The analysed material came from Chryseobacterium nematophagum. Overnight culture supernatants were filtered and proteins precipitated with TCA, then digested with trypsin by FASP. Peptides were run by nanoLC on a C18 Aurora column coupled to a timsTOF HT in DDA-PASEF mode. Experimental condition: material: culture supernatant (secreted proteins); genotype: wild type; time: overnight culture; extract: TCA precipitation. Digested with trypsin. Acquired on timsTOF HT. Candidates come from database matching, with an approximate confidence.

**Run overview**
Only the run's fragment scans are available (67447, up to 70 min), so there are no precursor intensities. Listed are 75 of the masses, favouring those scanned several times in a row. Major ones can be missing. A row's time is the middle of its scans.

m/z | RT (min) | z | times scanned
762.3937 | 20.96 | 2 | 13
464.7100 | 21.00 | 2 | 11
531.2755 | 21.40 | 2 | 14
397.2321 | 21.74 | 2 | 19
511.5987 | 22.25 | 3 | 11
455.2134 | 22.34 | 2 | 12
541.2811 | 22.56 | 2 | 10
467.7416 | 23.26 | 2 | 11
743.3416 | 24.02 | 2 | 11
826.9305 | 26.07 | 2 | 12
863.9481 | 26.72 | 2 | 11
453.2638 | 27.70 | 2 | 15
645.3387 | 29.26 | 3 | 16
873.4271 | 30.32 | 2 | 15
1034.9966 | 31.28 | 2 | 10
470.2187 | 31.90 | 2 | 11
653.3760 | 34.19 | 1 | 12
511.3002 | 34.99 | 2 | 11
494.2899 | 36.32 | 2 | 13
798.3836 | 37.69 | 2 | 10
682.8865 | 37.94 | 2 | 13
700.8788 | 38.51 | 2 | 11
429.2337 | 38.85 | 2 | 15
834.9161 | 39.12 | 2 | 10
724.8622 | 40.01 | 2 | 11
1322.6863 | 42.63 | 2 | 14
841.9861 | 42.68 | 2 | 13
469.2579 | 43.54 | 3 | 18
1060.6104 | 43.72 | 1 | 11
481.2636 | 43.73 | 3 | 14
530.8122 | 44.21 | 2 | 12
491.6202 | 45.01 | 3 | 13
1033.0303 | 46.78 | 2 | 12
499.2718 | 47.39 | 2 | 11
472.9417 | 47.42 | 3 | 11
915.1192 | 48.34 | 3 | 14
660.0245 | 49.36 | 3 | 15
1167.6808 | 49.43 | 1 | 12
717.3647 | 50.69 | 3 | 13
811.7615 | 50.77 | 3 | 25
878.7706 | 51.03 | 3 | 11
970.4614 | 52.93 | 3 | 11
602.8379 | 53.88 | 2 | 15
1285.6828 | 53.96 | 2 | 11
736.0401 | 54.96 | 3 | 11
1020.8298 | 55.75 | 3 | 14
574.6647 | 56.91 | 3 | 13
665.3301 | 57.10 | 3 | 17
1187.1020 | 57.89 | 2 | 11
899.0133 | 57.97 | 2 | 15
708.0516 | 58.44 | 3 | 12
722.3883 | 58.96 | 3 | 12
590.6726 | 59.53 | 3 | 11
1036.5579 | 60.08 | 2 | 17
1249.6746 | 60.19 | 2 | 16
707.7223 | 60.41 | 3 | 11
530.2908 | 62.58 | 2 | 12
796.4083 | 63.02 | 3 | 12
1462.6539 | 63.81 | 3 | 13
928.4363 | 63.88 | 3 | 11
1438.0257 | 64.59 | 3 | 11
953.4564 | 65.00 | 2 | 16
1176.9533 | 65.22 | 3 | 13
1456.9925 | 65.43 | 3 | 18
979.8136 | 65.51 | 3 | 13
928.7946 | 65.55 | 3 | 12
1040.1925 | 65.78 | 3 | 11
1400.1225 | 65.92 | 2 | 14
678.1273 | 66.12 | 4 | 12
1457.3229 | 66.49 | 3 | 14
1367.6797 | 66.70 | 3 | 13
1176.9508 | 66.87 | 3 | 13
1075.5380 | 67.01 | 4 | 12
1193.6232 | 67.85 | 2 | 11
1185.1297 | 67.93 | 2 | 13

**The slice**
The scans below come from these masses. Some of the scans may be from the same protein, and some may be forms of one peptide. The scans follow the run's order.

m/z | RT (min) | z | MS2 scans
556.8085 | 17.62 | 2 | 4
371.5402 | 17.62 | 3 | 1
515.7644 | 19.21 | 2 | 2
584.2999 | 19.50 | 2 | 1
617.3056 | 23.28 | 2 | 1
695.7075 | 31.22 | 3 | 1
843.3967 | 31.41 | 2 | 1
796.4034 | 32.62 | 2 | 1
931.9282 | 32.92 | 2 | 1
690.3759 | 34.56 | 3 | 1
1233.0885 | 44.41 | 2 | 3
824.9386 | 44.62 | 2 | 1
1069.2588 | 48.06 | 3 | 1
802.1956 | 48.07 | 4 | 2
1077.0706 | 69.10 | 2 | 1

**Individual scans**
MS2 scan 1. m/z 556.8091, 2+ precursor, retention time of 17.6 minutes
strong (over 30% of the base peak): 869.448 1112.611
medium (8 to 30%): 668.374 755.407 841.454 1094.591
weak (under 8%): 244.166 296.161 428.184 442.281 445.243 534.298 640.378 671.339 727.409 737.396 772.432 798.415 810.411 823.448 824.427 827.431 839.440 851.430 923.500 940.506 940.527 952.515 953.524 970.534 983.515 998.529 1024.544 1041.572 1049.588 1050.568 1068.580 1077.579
Peptide call: ATIRPESNPK - confident
Source protein: OmpA family protein (D1632_16265, A0A3M7L6P6)
Peak identities:
| m/z | ion |
|---|---|
| 244.17 | y2 |
| 445.24 | y4 |
| 671.34 | y6 |
| 827.43 | y7 |
| 940.53 | y8 |
| 1041.57 | y9 |
| 442.28 | b4 |
| 668.37 | b6 |
| 755.41 | b7 |
| 869.45 | b8 |
| 810.41 | y7-NH3 |
| 923.50 | y8-NH3 |
| 1024.54 | y9-NH3 |
| 737.40 | b7-H2O |
| 640.38 | a6 |
| 727.41 | a7 |
| 841.45 | a8 |
| 1112.61 | parent |

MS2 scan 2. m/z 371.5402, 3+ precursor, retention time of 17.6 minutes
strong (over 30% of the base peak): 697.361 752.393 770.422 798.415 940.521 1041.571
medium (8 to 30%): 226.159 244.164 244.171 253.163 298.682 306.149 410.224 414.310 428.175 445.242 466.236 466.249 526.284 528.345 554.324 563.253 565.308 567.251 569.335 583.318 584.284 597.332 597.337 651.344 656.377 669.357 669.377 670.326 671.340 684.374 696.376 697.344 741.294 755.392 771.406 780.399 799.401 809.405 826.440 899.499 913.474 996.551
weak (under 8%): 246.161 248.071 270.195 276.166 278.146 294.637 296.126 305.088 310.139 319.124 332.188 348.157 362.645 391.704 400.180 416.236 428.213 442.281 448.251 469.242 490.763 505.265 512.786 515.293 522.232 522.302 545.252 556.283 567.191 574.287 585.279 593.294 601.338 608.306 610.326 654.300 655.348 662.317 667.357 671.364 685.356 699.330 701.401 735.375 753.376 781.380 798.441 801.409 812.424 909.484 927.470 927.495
Same neutral mass as scan 1, at another charge and at about the same time. The peaks in common include that scan's b4, b7, y2, y4, y6, y8 and y9.
Peptide call: ATIRPESNPK - confident
Source protein: OmpA family protein (D1632_16265, A0A3M7L6P6)
Peak identities:
| m/z | ion |
|---|---|
| 244.16 | y2 |
| 445.24 | y4 |
| 574.29 | y5 |
| 671.34 | y6 |
| 940.52 | y8 |
| 1041.57 | y9 |
| 442.28 | b4 |
| 755.39 | b7 |
| 428.21 | y4-NH3 |
| 556.28 | y5-H2O |
| 654.30 | y6-NH3 |
| 522.30 | b5-NH3 |
| 651.34 | b6-NH3 |

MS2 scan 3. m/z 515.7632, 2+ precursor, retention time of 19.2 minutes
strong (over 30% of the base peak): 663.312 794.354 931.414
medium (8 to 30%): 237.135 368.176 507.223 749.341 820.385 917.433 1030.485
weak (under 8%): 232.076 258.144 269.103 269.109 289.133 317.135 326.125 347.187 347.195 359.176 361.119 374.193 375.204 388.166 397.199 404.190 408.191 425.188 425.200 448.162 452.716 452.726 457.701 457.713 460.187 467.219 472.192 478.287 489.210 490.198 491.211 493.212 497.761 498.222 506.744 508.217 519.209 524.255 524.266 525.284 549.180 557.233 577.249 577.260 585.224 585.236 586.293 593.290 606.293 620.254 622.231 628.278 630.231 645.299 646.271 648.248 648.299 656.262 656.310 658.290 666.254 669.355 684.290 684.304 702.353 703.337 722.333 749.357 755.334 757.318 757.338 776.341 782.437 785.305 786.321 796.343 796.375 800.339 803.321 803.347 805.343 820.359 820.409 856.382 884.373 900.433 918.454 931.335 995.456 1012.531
Peptide call: IPATASDAER - fairly confident
Source protein: OmpA family protein (D1632_16265, A0A3M7L6P6)
Peak identities:
| m/z | ion |
|---|---|
| 375.20 | y3 |
| 577.26 | y5 |
| 289.13 | y5++ |
| 648.30 | y6 |
| 749.34 | y7 |
| 820.39 | y8 |
| 917.43 | y9 |
| 803.35 | y8-NH3 |
Probable second peptide in the scan: VHMGVC(cam)AEK/2 at m/z 515.75, with b2 237.14, y3 347.20, b3 368.18, b4 425.20, y4 507.22, b5 524.27, y5 606.29, y6 663.31, b7 755.33, y7 794.35, b8 884.37, y8 931.41

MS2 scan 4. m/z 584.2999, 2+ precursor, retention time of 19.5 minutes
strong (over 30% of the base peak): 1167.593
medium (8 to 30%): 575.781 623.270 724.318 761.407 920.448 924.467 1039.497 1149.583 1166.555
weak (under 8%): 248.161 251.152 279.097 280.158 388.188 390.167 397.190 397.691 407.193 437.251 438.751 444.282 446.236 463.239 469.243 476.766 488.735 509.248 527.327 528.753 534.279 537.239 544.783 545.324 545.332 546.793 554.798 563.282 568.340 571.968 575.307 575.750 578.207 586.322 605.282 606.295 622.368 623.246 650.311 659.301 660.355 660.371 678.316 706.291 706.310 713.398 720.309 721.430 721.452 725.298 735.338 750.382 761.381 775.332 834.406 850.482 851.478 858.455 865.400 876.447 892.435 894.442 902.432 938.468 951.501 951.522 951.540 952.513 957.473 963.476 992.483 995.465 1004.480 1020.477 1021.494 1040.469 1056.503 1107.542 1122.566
Peptide call: KDYTDTPVTK - confident
Source protein: OmpA family protein (D1632_16265, A0A3M7L6P6)
Peak identities:
| m/z | ion |
|---|---|
| 248.16 | y2 |
| 444.28 | y4 |
| 545.33 | y5 |
| 660.36 | y6 |
| 761.41 | y7 |
| 924.47 | y8 |
| 1039.50 | y9 |
| 407.19 | b3 |
| 623.27 | b5 |
| 724.32 | b6 |
| 920.45 | b8 |
| 1021.49 | b9 |
| 527.33 | y5-H2O |
| 390.17 | b3-NH3 |
| 706.31 | b6-H2O |
| 902.43 | b8-H2O |
| 575.78 | parent-NH3++ |
| 1167.59 | parent |

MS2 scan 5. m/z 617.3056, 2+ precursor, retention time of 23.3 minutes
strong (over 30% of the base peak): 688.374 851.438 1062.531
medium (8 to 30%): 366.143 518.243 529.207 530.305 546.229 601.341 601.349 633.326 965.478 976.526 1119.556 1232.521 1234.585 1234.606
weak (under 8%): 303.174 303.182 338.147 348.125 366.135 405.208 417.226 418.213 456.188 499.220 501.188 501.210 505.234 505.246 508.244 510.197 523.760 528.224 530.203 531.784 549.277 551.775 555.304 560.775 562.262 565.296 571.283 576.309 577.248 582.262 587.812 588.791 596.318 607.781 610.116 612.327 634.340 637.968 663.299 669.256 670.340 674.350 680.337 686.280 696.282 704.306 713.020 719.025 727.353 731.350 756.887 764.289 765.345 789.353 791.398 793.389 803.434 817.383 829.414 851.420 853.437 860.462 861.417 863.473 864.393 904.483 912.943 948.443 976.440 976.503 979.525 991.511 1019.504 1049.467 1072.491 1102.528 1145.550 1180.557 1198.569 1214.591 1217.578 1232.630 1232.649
Peptide call: GGGPNYSAINQR - confident
Source protein: OmpA family protein (D1632_16265, A0A3M7L6P6)
Peak identities:
| m/z | ion |
|---|---|
| 303.17 | y2 |
| 530.31 | y4 |
| 601.34 | y5 |
| 688.37 | y6 |
| 851.44 | y7 |
| 965.48 | y8 |
| 1062.53 | y9 |
| 1119.56 | y10 |
| 588.79 | y11++ |
| 546.23 | b6 |
| 704.31 | b8 |
| 817.38 | b9 |
| 948.44 | y8-NH3 |
| 1102.53 | y10-NH3 |
| 366.14 | b5-NH3 |
| 528.22 | b6-H2O |
| 529.21 | b6-NH3 |

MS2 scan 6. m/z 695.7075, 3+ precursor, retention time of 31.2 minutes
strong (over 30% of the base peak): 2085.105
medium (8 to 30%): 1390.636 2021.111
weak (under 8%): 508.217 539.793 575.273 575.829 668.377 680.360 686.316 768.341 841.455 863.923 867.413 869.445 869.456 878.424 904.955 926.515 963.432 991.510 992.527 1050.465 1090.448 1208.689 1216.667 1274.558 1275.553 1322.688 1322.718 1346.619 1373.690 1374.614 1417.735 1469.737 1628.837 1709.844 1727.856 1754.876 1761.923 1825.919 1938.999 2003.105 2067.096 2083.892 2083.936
Compared with scan 1, this peptide measures about 972.50 Da heavier. Shared peaks include that scan's b6 and b8. Shifted by that mass: scan 1's y2 to 1216.67 (y11 here), y4 to 1417.74 (y13 here).
Peptide call: ATIRPESNPKLDM(ox)AADVIK - fairly confident
Source protein: OmpA family protein (D1632_16265, A0A3M7L6P6)
Peak identities:
| m/z | ion |
|---|---|
| 878.42 | y8 |
| 991.51 | y9 |
| 1216.67 | y11 |
| 1417.74 | y13 |
| 668.38 | b6 |
| 869.45 | b8 |
| 1322.72 | b12 |
| 1469.74 | b13 |
| 863.92 | b16++ |
| 1825.92 | b17 |
| 1939.00 | b18 |
| 1761.92 | b17-CH4SO |
| 904.96 | b17-NH3++ |
| 841.46 | a8 |
| 2085.11 | parent |

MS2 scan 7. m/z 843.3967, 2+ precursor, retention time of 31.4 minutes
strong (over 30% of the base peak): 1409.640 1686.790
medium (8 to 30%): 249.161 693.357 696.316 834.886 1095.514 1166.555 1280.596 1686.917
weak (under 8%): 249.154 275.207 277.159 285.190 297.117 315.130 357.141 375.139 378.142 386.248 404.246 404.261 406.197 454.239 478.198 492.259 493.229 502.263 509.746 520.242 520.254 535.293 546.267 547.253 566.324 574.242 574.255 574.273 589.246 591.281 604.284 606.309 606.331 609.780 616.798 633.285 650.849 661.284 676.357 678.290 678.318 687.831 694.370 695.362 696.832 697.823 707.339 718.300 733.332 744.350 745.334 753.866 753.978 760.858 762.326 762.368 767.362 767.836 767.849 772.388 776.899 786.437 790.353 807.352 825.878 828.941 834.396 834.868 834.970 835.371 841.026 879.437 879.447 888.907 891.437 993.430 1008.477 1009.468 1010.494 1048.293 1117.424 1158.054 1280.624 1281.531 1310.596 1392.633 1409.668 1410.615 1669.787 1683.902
Peptide call: YIENASEWSAMEKK - confident
Source protein: OmpA family protein (D1632_16265, A0A3M7L6P6)
Peak identities:
| m/z | ion |
|---|---|
| 275.21 | y2 |
| 404.25 | y3 |
| 535.29 | y4 |
| 606.33 | y5 |
| 693.36 | y6 |
| 879.44 | y7 |
| 1008.48 | y8 |
| 1095.51 | y9 |
| 1166.56 | y10 |
| 1280.60 | y11 |
| 1409.64 | y12 |
| 277.16 | b2 |
| 406.20 | b3 |
| 520.24 | b4 |
| 591.28 | b5 |
| 678.32 | b6 |
| 807.35 | b7 |
| 993.43 | b8 |
| 1392.63 | y12-NH3 |
| 696.32 | y12-H2O++ |
| 574.26 | b5-NH3 |
| 661.28 | b6-NH3 |
| 249.16 | a2 |
| 834.40 | parent-H2O++ |
| 834.89 | parent-NH3++ |
| 297.12 | int. ENA-H2O |
| 315.13 | int. ENA |

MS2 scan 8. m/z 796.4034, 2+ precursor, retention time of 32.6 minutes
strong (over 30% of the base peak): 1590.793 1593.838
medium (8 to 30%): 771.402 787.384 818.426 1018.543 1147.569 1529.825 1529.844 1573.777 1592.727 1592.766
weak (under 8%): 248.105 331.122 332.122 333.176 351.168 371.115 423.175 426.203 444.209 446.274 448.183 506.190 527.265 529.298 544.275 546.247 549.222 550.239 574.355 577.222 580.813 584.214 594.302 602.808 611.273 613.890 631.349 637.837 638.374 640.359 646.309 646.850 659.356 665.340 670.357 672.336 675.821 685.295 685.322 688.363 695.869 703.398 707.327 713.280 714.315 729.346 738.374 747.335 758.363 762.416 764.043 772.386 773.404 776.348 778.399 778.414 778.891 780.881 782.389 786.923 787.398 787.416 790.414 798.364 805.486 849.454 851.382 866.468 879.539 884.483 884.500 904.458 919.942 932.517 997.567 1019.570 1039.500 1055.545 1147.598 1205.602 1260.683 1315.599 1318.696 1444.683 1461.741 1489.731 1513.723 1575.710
Peptide call: Q(deam)SGGTYLLTGHTDIK - fairly confident
Source protein: OmpA family protein (D1632_16265, A0A3M7L6P6)
Peak identities:
| m/z | ion |
|---|---|
| 670.36 | y6 |
| 771.40 | y7 |
| 884.48 | y8 |
| 997.57 | y9 |
| 580.81 | y10++ |
| 631.35 | y11++ |
| 1318.70 | y12 |
| 688.36 | y13++ |
| 331.12 | b4 |
| 866.47 | y8-H2O |
| 577.22 | b6-H2O |
| 904.46 | b9-H2O |
| 1315.60 | b13-NH3 |
| 787.40 | parent-H2O++ |

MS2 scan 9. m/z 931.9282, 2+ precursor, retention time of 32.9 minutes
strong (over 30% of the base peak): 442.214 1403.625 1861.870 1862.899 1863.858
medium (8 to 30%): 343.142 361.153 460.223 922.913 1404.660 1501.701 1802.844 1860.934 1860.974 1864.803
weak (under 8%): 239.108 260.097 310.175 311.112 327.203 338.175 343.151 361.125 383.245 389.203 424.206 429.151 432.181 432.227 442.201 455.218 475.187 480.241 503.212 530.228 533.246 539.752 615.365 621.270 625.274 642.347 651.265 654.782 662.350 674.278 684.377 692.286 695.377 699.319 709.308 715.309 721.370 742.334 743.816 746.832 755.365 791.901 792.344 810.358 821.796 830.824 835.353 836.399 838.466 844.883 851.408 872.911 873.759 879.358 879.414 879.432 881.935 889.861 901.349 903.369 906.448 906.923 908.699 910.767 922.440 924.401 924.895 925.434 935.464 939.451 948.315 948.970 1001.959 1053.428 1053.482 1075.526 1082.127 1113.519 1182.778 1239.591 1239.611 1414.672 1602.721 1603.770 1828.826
Peptide call: unknown

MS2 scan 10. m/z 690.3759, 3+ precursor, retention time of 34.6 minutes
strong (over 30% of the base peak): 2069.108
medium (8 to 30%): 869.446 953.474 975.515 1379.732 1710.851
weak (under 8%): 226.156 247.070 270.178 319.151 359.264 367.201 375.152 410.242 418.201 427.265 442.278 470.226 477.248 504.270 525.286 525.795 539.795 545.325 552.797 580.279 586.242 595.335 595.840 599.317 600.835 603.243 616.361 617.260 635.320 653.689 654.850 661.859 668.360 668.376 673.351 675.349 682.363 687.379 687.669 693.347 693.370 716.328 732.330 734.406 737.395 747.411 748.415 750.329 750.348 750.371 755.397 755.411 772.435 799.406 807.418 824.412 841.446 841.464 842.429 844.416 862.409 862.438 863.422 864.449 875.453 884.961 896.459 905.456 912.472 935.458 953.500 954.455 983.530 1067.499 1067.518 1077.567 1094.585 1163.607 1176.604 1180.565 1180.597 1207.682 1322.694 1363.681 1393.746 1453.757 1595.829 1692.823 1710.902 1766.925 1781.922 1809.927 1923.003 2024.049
Compared with scan 6, the neutral mass is about 15.99 Da lighter. Recurring here: scan 6's b6, b8 and b12. Shifted by that mass: scan 6's b13 to 1453.76, b17 to 1809.93, b18 to 1923.00, y8 to 862.44, y9 to 975.52.
Peptide call: ATIRPESNPKLDMAADVIK - confident
Source protein: OmpA family protein (D1632_16265, A0A3M7L6P6)
Peak identities:
| m/z | ion |
|---|---|
| 359.26 | y3 |
| 545.33 | y5 |
| 616.36 | y6 |
| 747.41 | y7 |
| 862.44 | y8 |
| 975.52 | y9 |
| 600.84 | y11++ |
| 442.28 | b4 |
| 668.38 | b6 |
| 755.41 | b7 |
| 869.45 | b8 |
| 1094.59 | b10 |
| 1207.68 | b11 |
| 1322.69 | b12 |
| 661.86 | b12++ |
| 1453.76 | b13 |
| 1595.83 | b15 |
| 1710.85 | b16 |
| 1809.93 | b17 |
| 905.46 | b17++ |
| 1923.00 | b18 |
| 844.42 | y8-H2O |
| 1766.93 | y16-NH3 |
| 737.40 | b7-H2O |
| 1077.57 | b10-NH3 |
| 595.34 | b11-H2O++ |
| 595.84 | b11-NH3++ |
| 1692.82 | b16-H2O |
| 896.46 | b17-H2O++ |
| 953.50 | b18-NH3++ |
| 1781.92 | a17 |
| 2069.11 | parent |
Probable second peptide in the scan: AKLNPYLNFDGK/2 at m/z 690.37, with b4 427.27, b6 687.38, y8 953.47, y9 1067.52, b10 1176.60, y10 1180.60

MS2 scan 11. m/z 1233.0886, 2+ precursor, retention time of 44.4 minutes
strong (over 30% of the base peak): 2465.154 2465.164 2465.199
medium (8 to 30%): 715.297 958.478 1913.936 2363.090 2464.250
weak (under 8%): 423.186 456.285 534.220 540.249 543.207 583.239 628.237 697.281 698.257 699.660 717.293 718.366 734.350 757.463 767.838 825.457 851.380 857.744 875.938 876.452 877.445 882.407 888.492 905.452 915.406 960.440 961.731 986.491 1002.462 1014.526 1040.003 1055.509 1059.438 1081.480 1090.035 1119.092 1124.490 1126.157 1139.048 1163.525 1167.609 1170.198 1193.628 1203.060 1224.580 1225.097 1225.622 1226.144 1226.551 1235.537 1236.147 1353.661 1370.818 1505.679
Peptide call: no peptide assigned

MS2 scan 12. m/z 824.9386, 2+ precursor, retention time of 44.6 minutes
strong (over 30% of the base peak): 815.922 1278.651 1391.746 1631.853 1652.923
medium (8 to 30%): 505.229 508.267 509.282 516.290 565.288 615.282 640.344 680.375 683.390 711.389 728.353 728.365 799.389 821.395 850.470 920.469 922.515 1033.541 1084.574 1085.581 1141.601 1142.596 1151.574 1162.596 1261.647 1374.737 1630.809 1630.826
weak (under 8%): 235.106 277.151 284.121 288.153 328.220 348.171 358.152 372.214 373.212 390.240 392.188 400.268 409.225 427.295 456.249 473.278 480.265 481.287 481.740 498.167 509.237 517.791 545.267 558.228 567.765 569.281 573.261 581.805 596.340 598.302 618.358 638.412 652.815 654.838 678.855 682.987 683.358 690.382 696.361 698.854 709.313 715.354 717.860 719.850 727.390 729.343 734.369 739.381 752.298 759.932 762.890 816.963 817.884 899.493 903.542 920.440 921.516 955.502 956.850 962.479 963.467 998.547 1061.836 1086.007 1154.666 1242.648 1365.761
Peptide call: WALHGYAGLGTIAYR - confident
Source protein: OmpA family protein (D1632_16265, A0A3M7L6P6)
Peak identities:
| m/z | ion |
|---|---|
| 680.38 | y6 |
| 921.52 | y9 |
| 1084.57 | y10 |
| 1141.60 | y11 |
| 1278.65 | y12 |
| 1391.75 | y13 |
| 508.27 | b4 |
| 565.29 | b5 |
| 728.35 | b6 |
| 799.39 | b7 |
| 815.92 | parent-H2O++ |
| 358.15 | int. HGY |
| 1085.58 | y10 isotope |
| 1142.60 | y11 isotope |

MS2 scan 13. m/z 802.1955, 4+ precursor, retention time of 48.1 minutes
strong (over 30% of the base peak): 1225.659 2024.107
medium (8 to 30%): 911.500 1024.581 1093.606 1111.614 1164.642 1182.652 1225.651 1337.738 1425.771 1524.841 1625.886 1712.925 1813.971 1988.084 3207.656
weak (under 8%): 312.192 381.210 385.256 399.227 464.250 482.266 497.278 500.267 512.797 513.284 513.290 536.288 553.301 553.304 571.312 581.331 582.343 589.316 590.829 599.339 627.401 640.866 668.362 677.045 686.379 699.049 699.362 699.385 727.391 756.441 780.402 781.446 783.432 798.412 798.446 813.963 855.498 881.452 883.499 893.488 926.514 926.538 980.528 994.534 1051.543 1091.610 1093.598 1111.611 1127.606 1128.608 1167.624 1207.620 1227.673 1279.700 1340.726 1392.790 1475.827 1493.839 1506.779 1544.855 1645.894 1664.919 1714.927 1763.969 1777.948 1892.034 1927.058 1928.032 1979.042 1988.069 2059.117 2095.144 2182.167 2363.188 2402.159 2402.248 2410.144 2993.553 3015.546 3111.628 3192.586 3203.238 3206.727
Peptide call: VLYHPTSIISAPITSTVSIPSDAVENKPLR - confident
Source protein: T9SS C-terminal target domain-containing protein (D1631_16285, A0A3M7TL38)
Peak identities:
| m/z | ion |
|---|---|
| 385.26 | y3 |
| 627.40 | y5 |
| 756.44 | y6 |
| 855.50 | y7 |
| 926.54 | y8 |
| 1128.61 | y10 |
| 1225.65 | y11 |
| 1425.77 | y13 |
| 1524.84 | y14 |
| 1625.89 | y15 |
| 1712.93 | y16 |
| 1813.97 | y17 |
| 1927.06 | y18 |
| 2024.11 | y19 |
| 2095.14 | y20 |
| 699.05 | y20+++ |
| 2182.17 | y21 |
| 1091.61 | y21++ |
| 2993.55 | y28 |
| 513.28 | b4 |
| 798.41 | b7 |
| 911.50 | b8 |
| 1024.58 | b9 |
| 512.80 | b9++ |
| 1111.61 | b10 |
| 1182.65 | b11 |
| 1279.70 | b12 |
| 1392.79 | b13 |
| 1493.84 | b14 |
| 1225.66 | b24++ |
| 1544.86 | y29-H2O++ |
| 780.40 | b7-H2O |
| 893.49 | b8-H2O |
| 1093.61 | b10-H2O |
| 1164.64 | b11-H2O |
| 1475.83 | b14-H2O |
| 883.50 | a8 |
| 312.19 | int. PIT |
| 399.23 | int. PTSI |
| 599.34 | int. PTSIIS |
| 699.39 | y20+++ isotope |

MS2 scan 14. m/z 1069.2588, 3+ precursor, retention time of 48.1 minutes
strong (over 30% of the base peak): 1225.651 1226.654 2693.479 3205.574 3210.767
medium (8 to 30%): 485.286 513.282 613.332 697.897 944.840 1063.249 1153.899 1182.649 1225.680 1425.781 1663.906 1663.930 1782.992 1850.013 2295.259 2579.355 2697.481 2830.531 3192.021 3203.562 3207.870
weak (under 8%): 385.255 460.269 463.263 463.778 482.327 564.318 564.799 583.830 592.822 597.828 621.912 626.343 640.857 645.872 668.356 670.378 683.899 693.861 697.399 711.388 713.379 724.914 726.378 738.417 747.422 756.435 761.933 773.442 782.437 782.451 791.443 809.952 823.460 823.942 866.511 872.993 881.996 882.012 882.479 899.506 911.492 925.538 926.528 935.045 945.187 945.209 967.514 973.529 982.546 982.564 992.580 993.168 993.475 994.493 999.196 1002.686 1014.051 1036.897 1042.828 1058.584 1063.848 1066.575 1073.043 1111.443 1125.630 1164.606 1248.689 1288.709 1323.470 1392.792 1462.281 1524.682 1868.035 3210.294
Same neutral mass as scan 13, at another charge and at about the same time. Recurring here: that scan's b8, b11, b13, y3, y6, y8, y11 and y13.
Peptide call: VLYHPTSIISAPITSTVSIPSDAVENKPLR - confident
Source protein: T9SS C-terminal target domain-containing protein (D1631_16285, A0A3M7TL38)
Peak identities:
| m/z | ion |
|---|---|
| 385.26 | y3 |
| 756.44 | y6 |
| 926.53 | y8 |
| 463.78 | y8++ |
| 564.80 | y10++ |
| 1225.65 | y11 |
| 613.33 | y11++ |
| 1425.78 | y13 |
| 713.38 | y13++ |
| 2295.26 | y22 |
| 2693.48 | y26 |
| 2830.53 | y27 |
| 513.28 | b4 |
| 711.39 | b6 |
| 911.49 | b8 |
| 1182.65 | b11 |
| 1392.79 | b13 |
| 747.42 | b14++ |
| 1868.04 | b18 |
| 2579.36 | b25 |
| 738.42 | y6-H2O |
| 1663.91 | b16-H2O |
| 882.00 | b17-H2O++ |
| 1850.01 | b18-H2O |
| 485.29 | a4 |
| 1063.25 | parent-H2O+++ |
| 1226.65 | y11 isotope |

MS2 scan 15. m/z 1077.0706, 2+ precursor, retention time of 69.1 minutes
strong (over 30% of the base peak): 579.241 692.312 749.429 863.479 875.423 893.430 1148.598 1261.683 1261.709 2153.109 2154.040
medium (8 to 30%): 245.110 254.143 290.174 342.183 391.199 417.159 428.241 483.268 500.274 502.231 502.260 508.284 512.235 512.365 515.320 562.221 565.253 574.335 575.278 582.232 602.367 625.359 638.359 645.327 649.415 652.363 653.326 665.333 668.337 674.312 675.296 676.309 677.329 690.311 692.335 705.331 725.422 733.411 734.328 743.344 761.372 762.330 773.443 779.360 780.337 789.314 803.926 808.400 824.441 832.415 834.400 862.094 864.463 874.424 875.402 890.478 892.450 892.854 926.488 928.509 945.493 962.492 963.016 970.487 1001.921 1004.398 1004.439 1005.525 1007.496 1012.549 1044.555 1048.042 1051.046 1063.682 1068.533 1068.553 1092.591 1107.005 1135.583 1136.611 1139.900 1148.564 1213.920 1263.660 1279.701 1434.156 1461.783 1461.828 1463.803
Peptide call: TQYDAISILGDINFSNLLR - confident
Source protein: OmpA family protein (D1632_16265, A0A3M7L6P6)
Peak identities:
| m/z | ion |
|---|---|
| 515.32 | y4 |
| 602.37 | y5 |
| 749.43 | y6 |
| 863.48 | y7 |
| 1148.60 | y10 |
| 1261.68 | y11 |
| 1461.83 | y13 |
| 579.24 | b5 |
| 692.34 | b6 |
| 779.36 | b7 |
| 892.45 | b8 |
| 1005.53 | b9 |
| 562.22 | b5-NH3 |
| 674.31 | b6-H2O |
| 675.30 | b6-NH3 |
| 762.33 | b7-NH3 |
| 874.42 | b8-H2O |
| 875.42 | b8-NH3 |
| 1044.56 | b10-H2O |
| 1068.55 | parent-NH3++ |

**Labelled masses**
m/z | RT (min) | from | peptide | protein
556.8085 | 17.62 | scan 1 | ATIRPESNPK | OmpA family protein (A0A3M7L6P6)
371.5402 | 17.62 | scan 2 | ATIRPESNPK | OmpA family protein (A0A3M7L6P6)
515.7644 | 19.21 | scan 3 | IPATASDAER | OmpA family protein (A0A3M7L6P6)
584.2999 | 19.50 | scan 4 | KDYTDTPVTK | OmpA family protein (A0A3M7L6P6)
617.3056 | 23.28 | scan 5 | GGGPNYSAINQR | OmpA family protein (A0A3M7L6P6)
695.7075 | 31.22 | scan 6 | ATIRPESNPKLDM(ox)AADVIK | OmpA family protein (A0A3M7L6P6)
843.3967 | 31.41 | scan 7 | YIENASEWSAMEKK | OmpA family protein (A0A3M7L6P6)
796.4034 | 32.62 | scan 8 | Q(deam)SGGTYLLTGHTDIK | OmpA family protein (A0A3M7L6P6)
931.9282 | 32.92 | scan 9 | unknown | -
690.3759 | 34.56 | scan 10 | ATIRPESNPKLDMAADVIK | OmpA family protein (A0A3M7L6P6)
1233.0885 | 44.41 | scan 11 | unknown | -
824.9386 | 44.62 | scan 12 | WALHGYAGLGTIAYR | OmpA family protein (A0A3M7L6P6)
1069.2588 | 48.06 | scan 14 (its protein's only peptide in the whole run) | VLYHPTSIISAPITSTVSIPSDAVENKPLR | T9SS C-terminal target domain-containing protein (A0A3M7TL38) (rests on one peptide)
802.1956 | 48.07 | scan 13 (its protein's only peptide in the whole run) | VLYHPTSIISAPITSTVSIPSDAVENKPLR | T9SS C-terminal target domain-containing protein (A0A3M7TL38) (rests on one peptide)
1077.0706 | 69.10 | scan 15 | TQYDAISILGDINFSNLLR | OmpA family protein (A0A3M7L6P6)

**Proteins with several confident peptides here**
- Scans 1, 2, 3, 4, 5, 6, 7, 8, 10, 12 and 15: 9 peptides of OmpA family protein (D1632_16265, A0A3M7L6P6). These scans cover residues 135-153, 163-177, 235-246, 385-418, 461-470 and 480-502 of its 518 residues.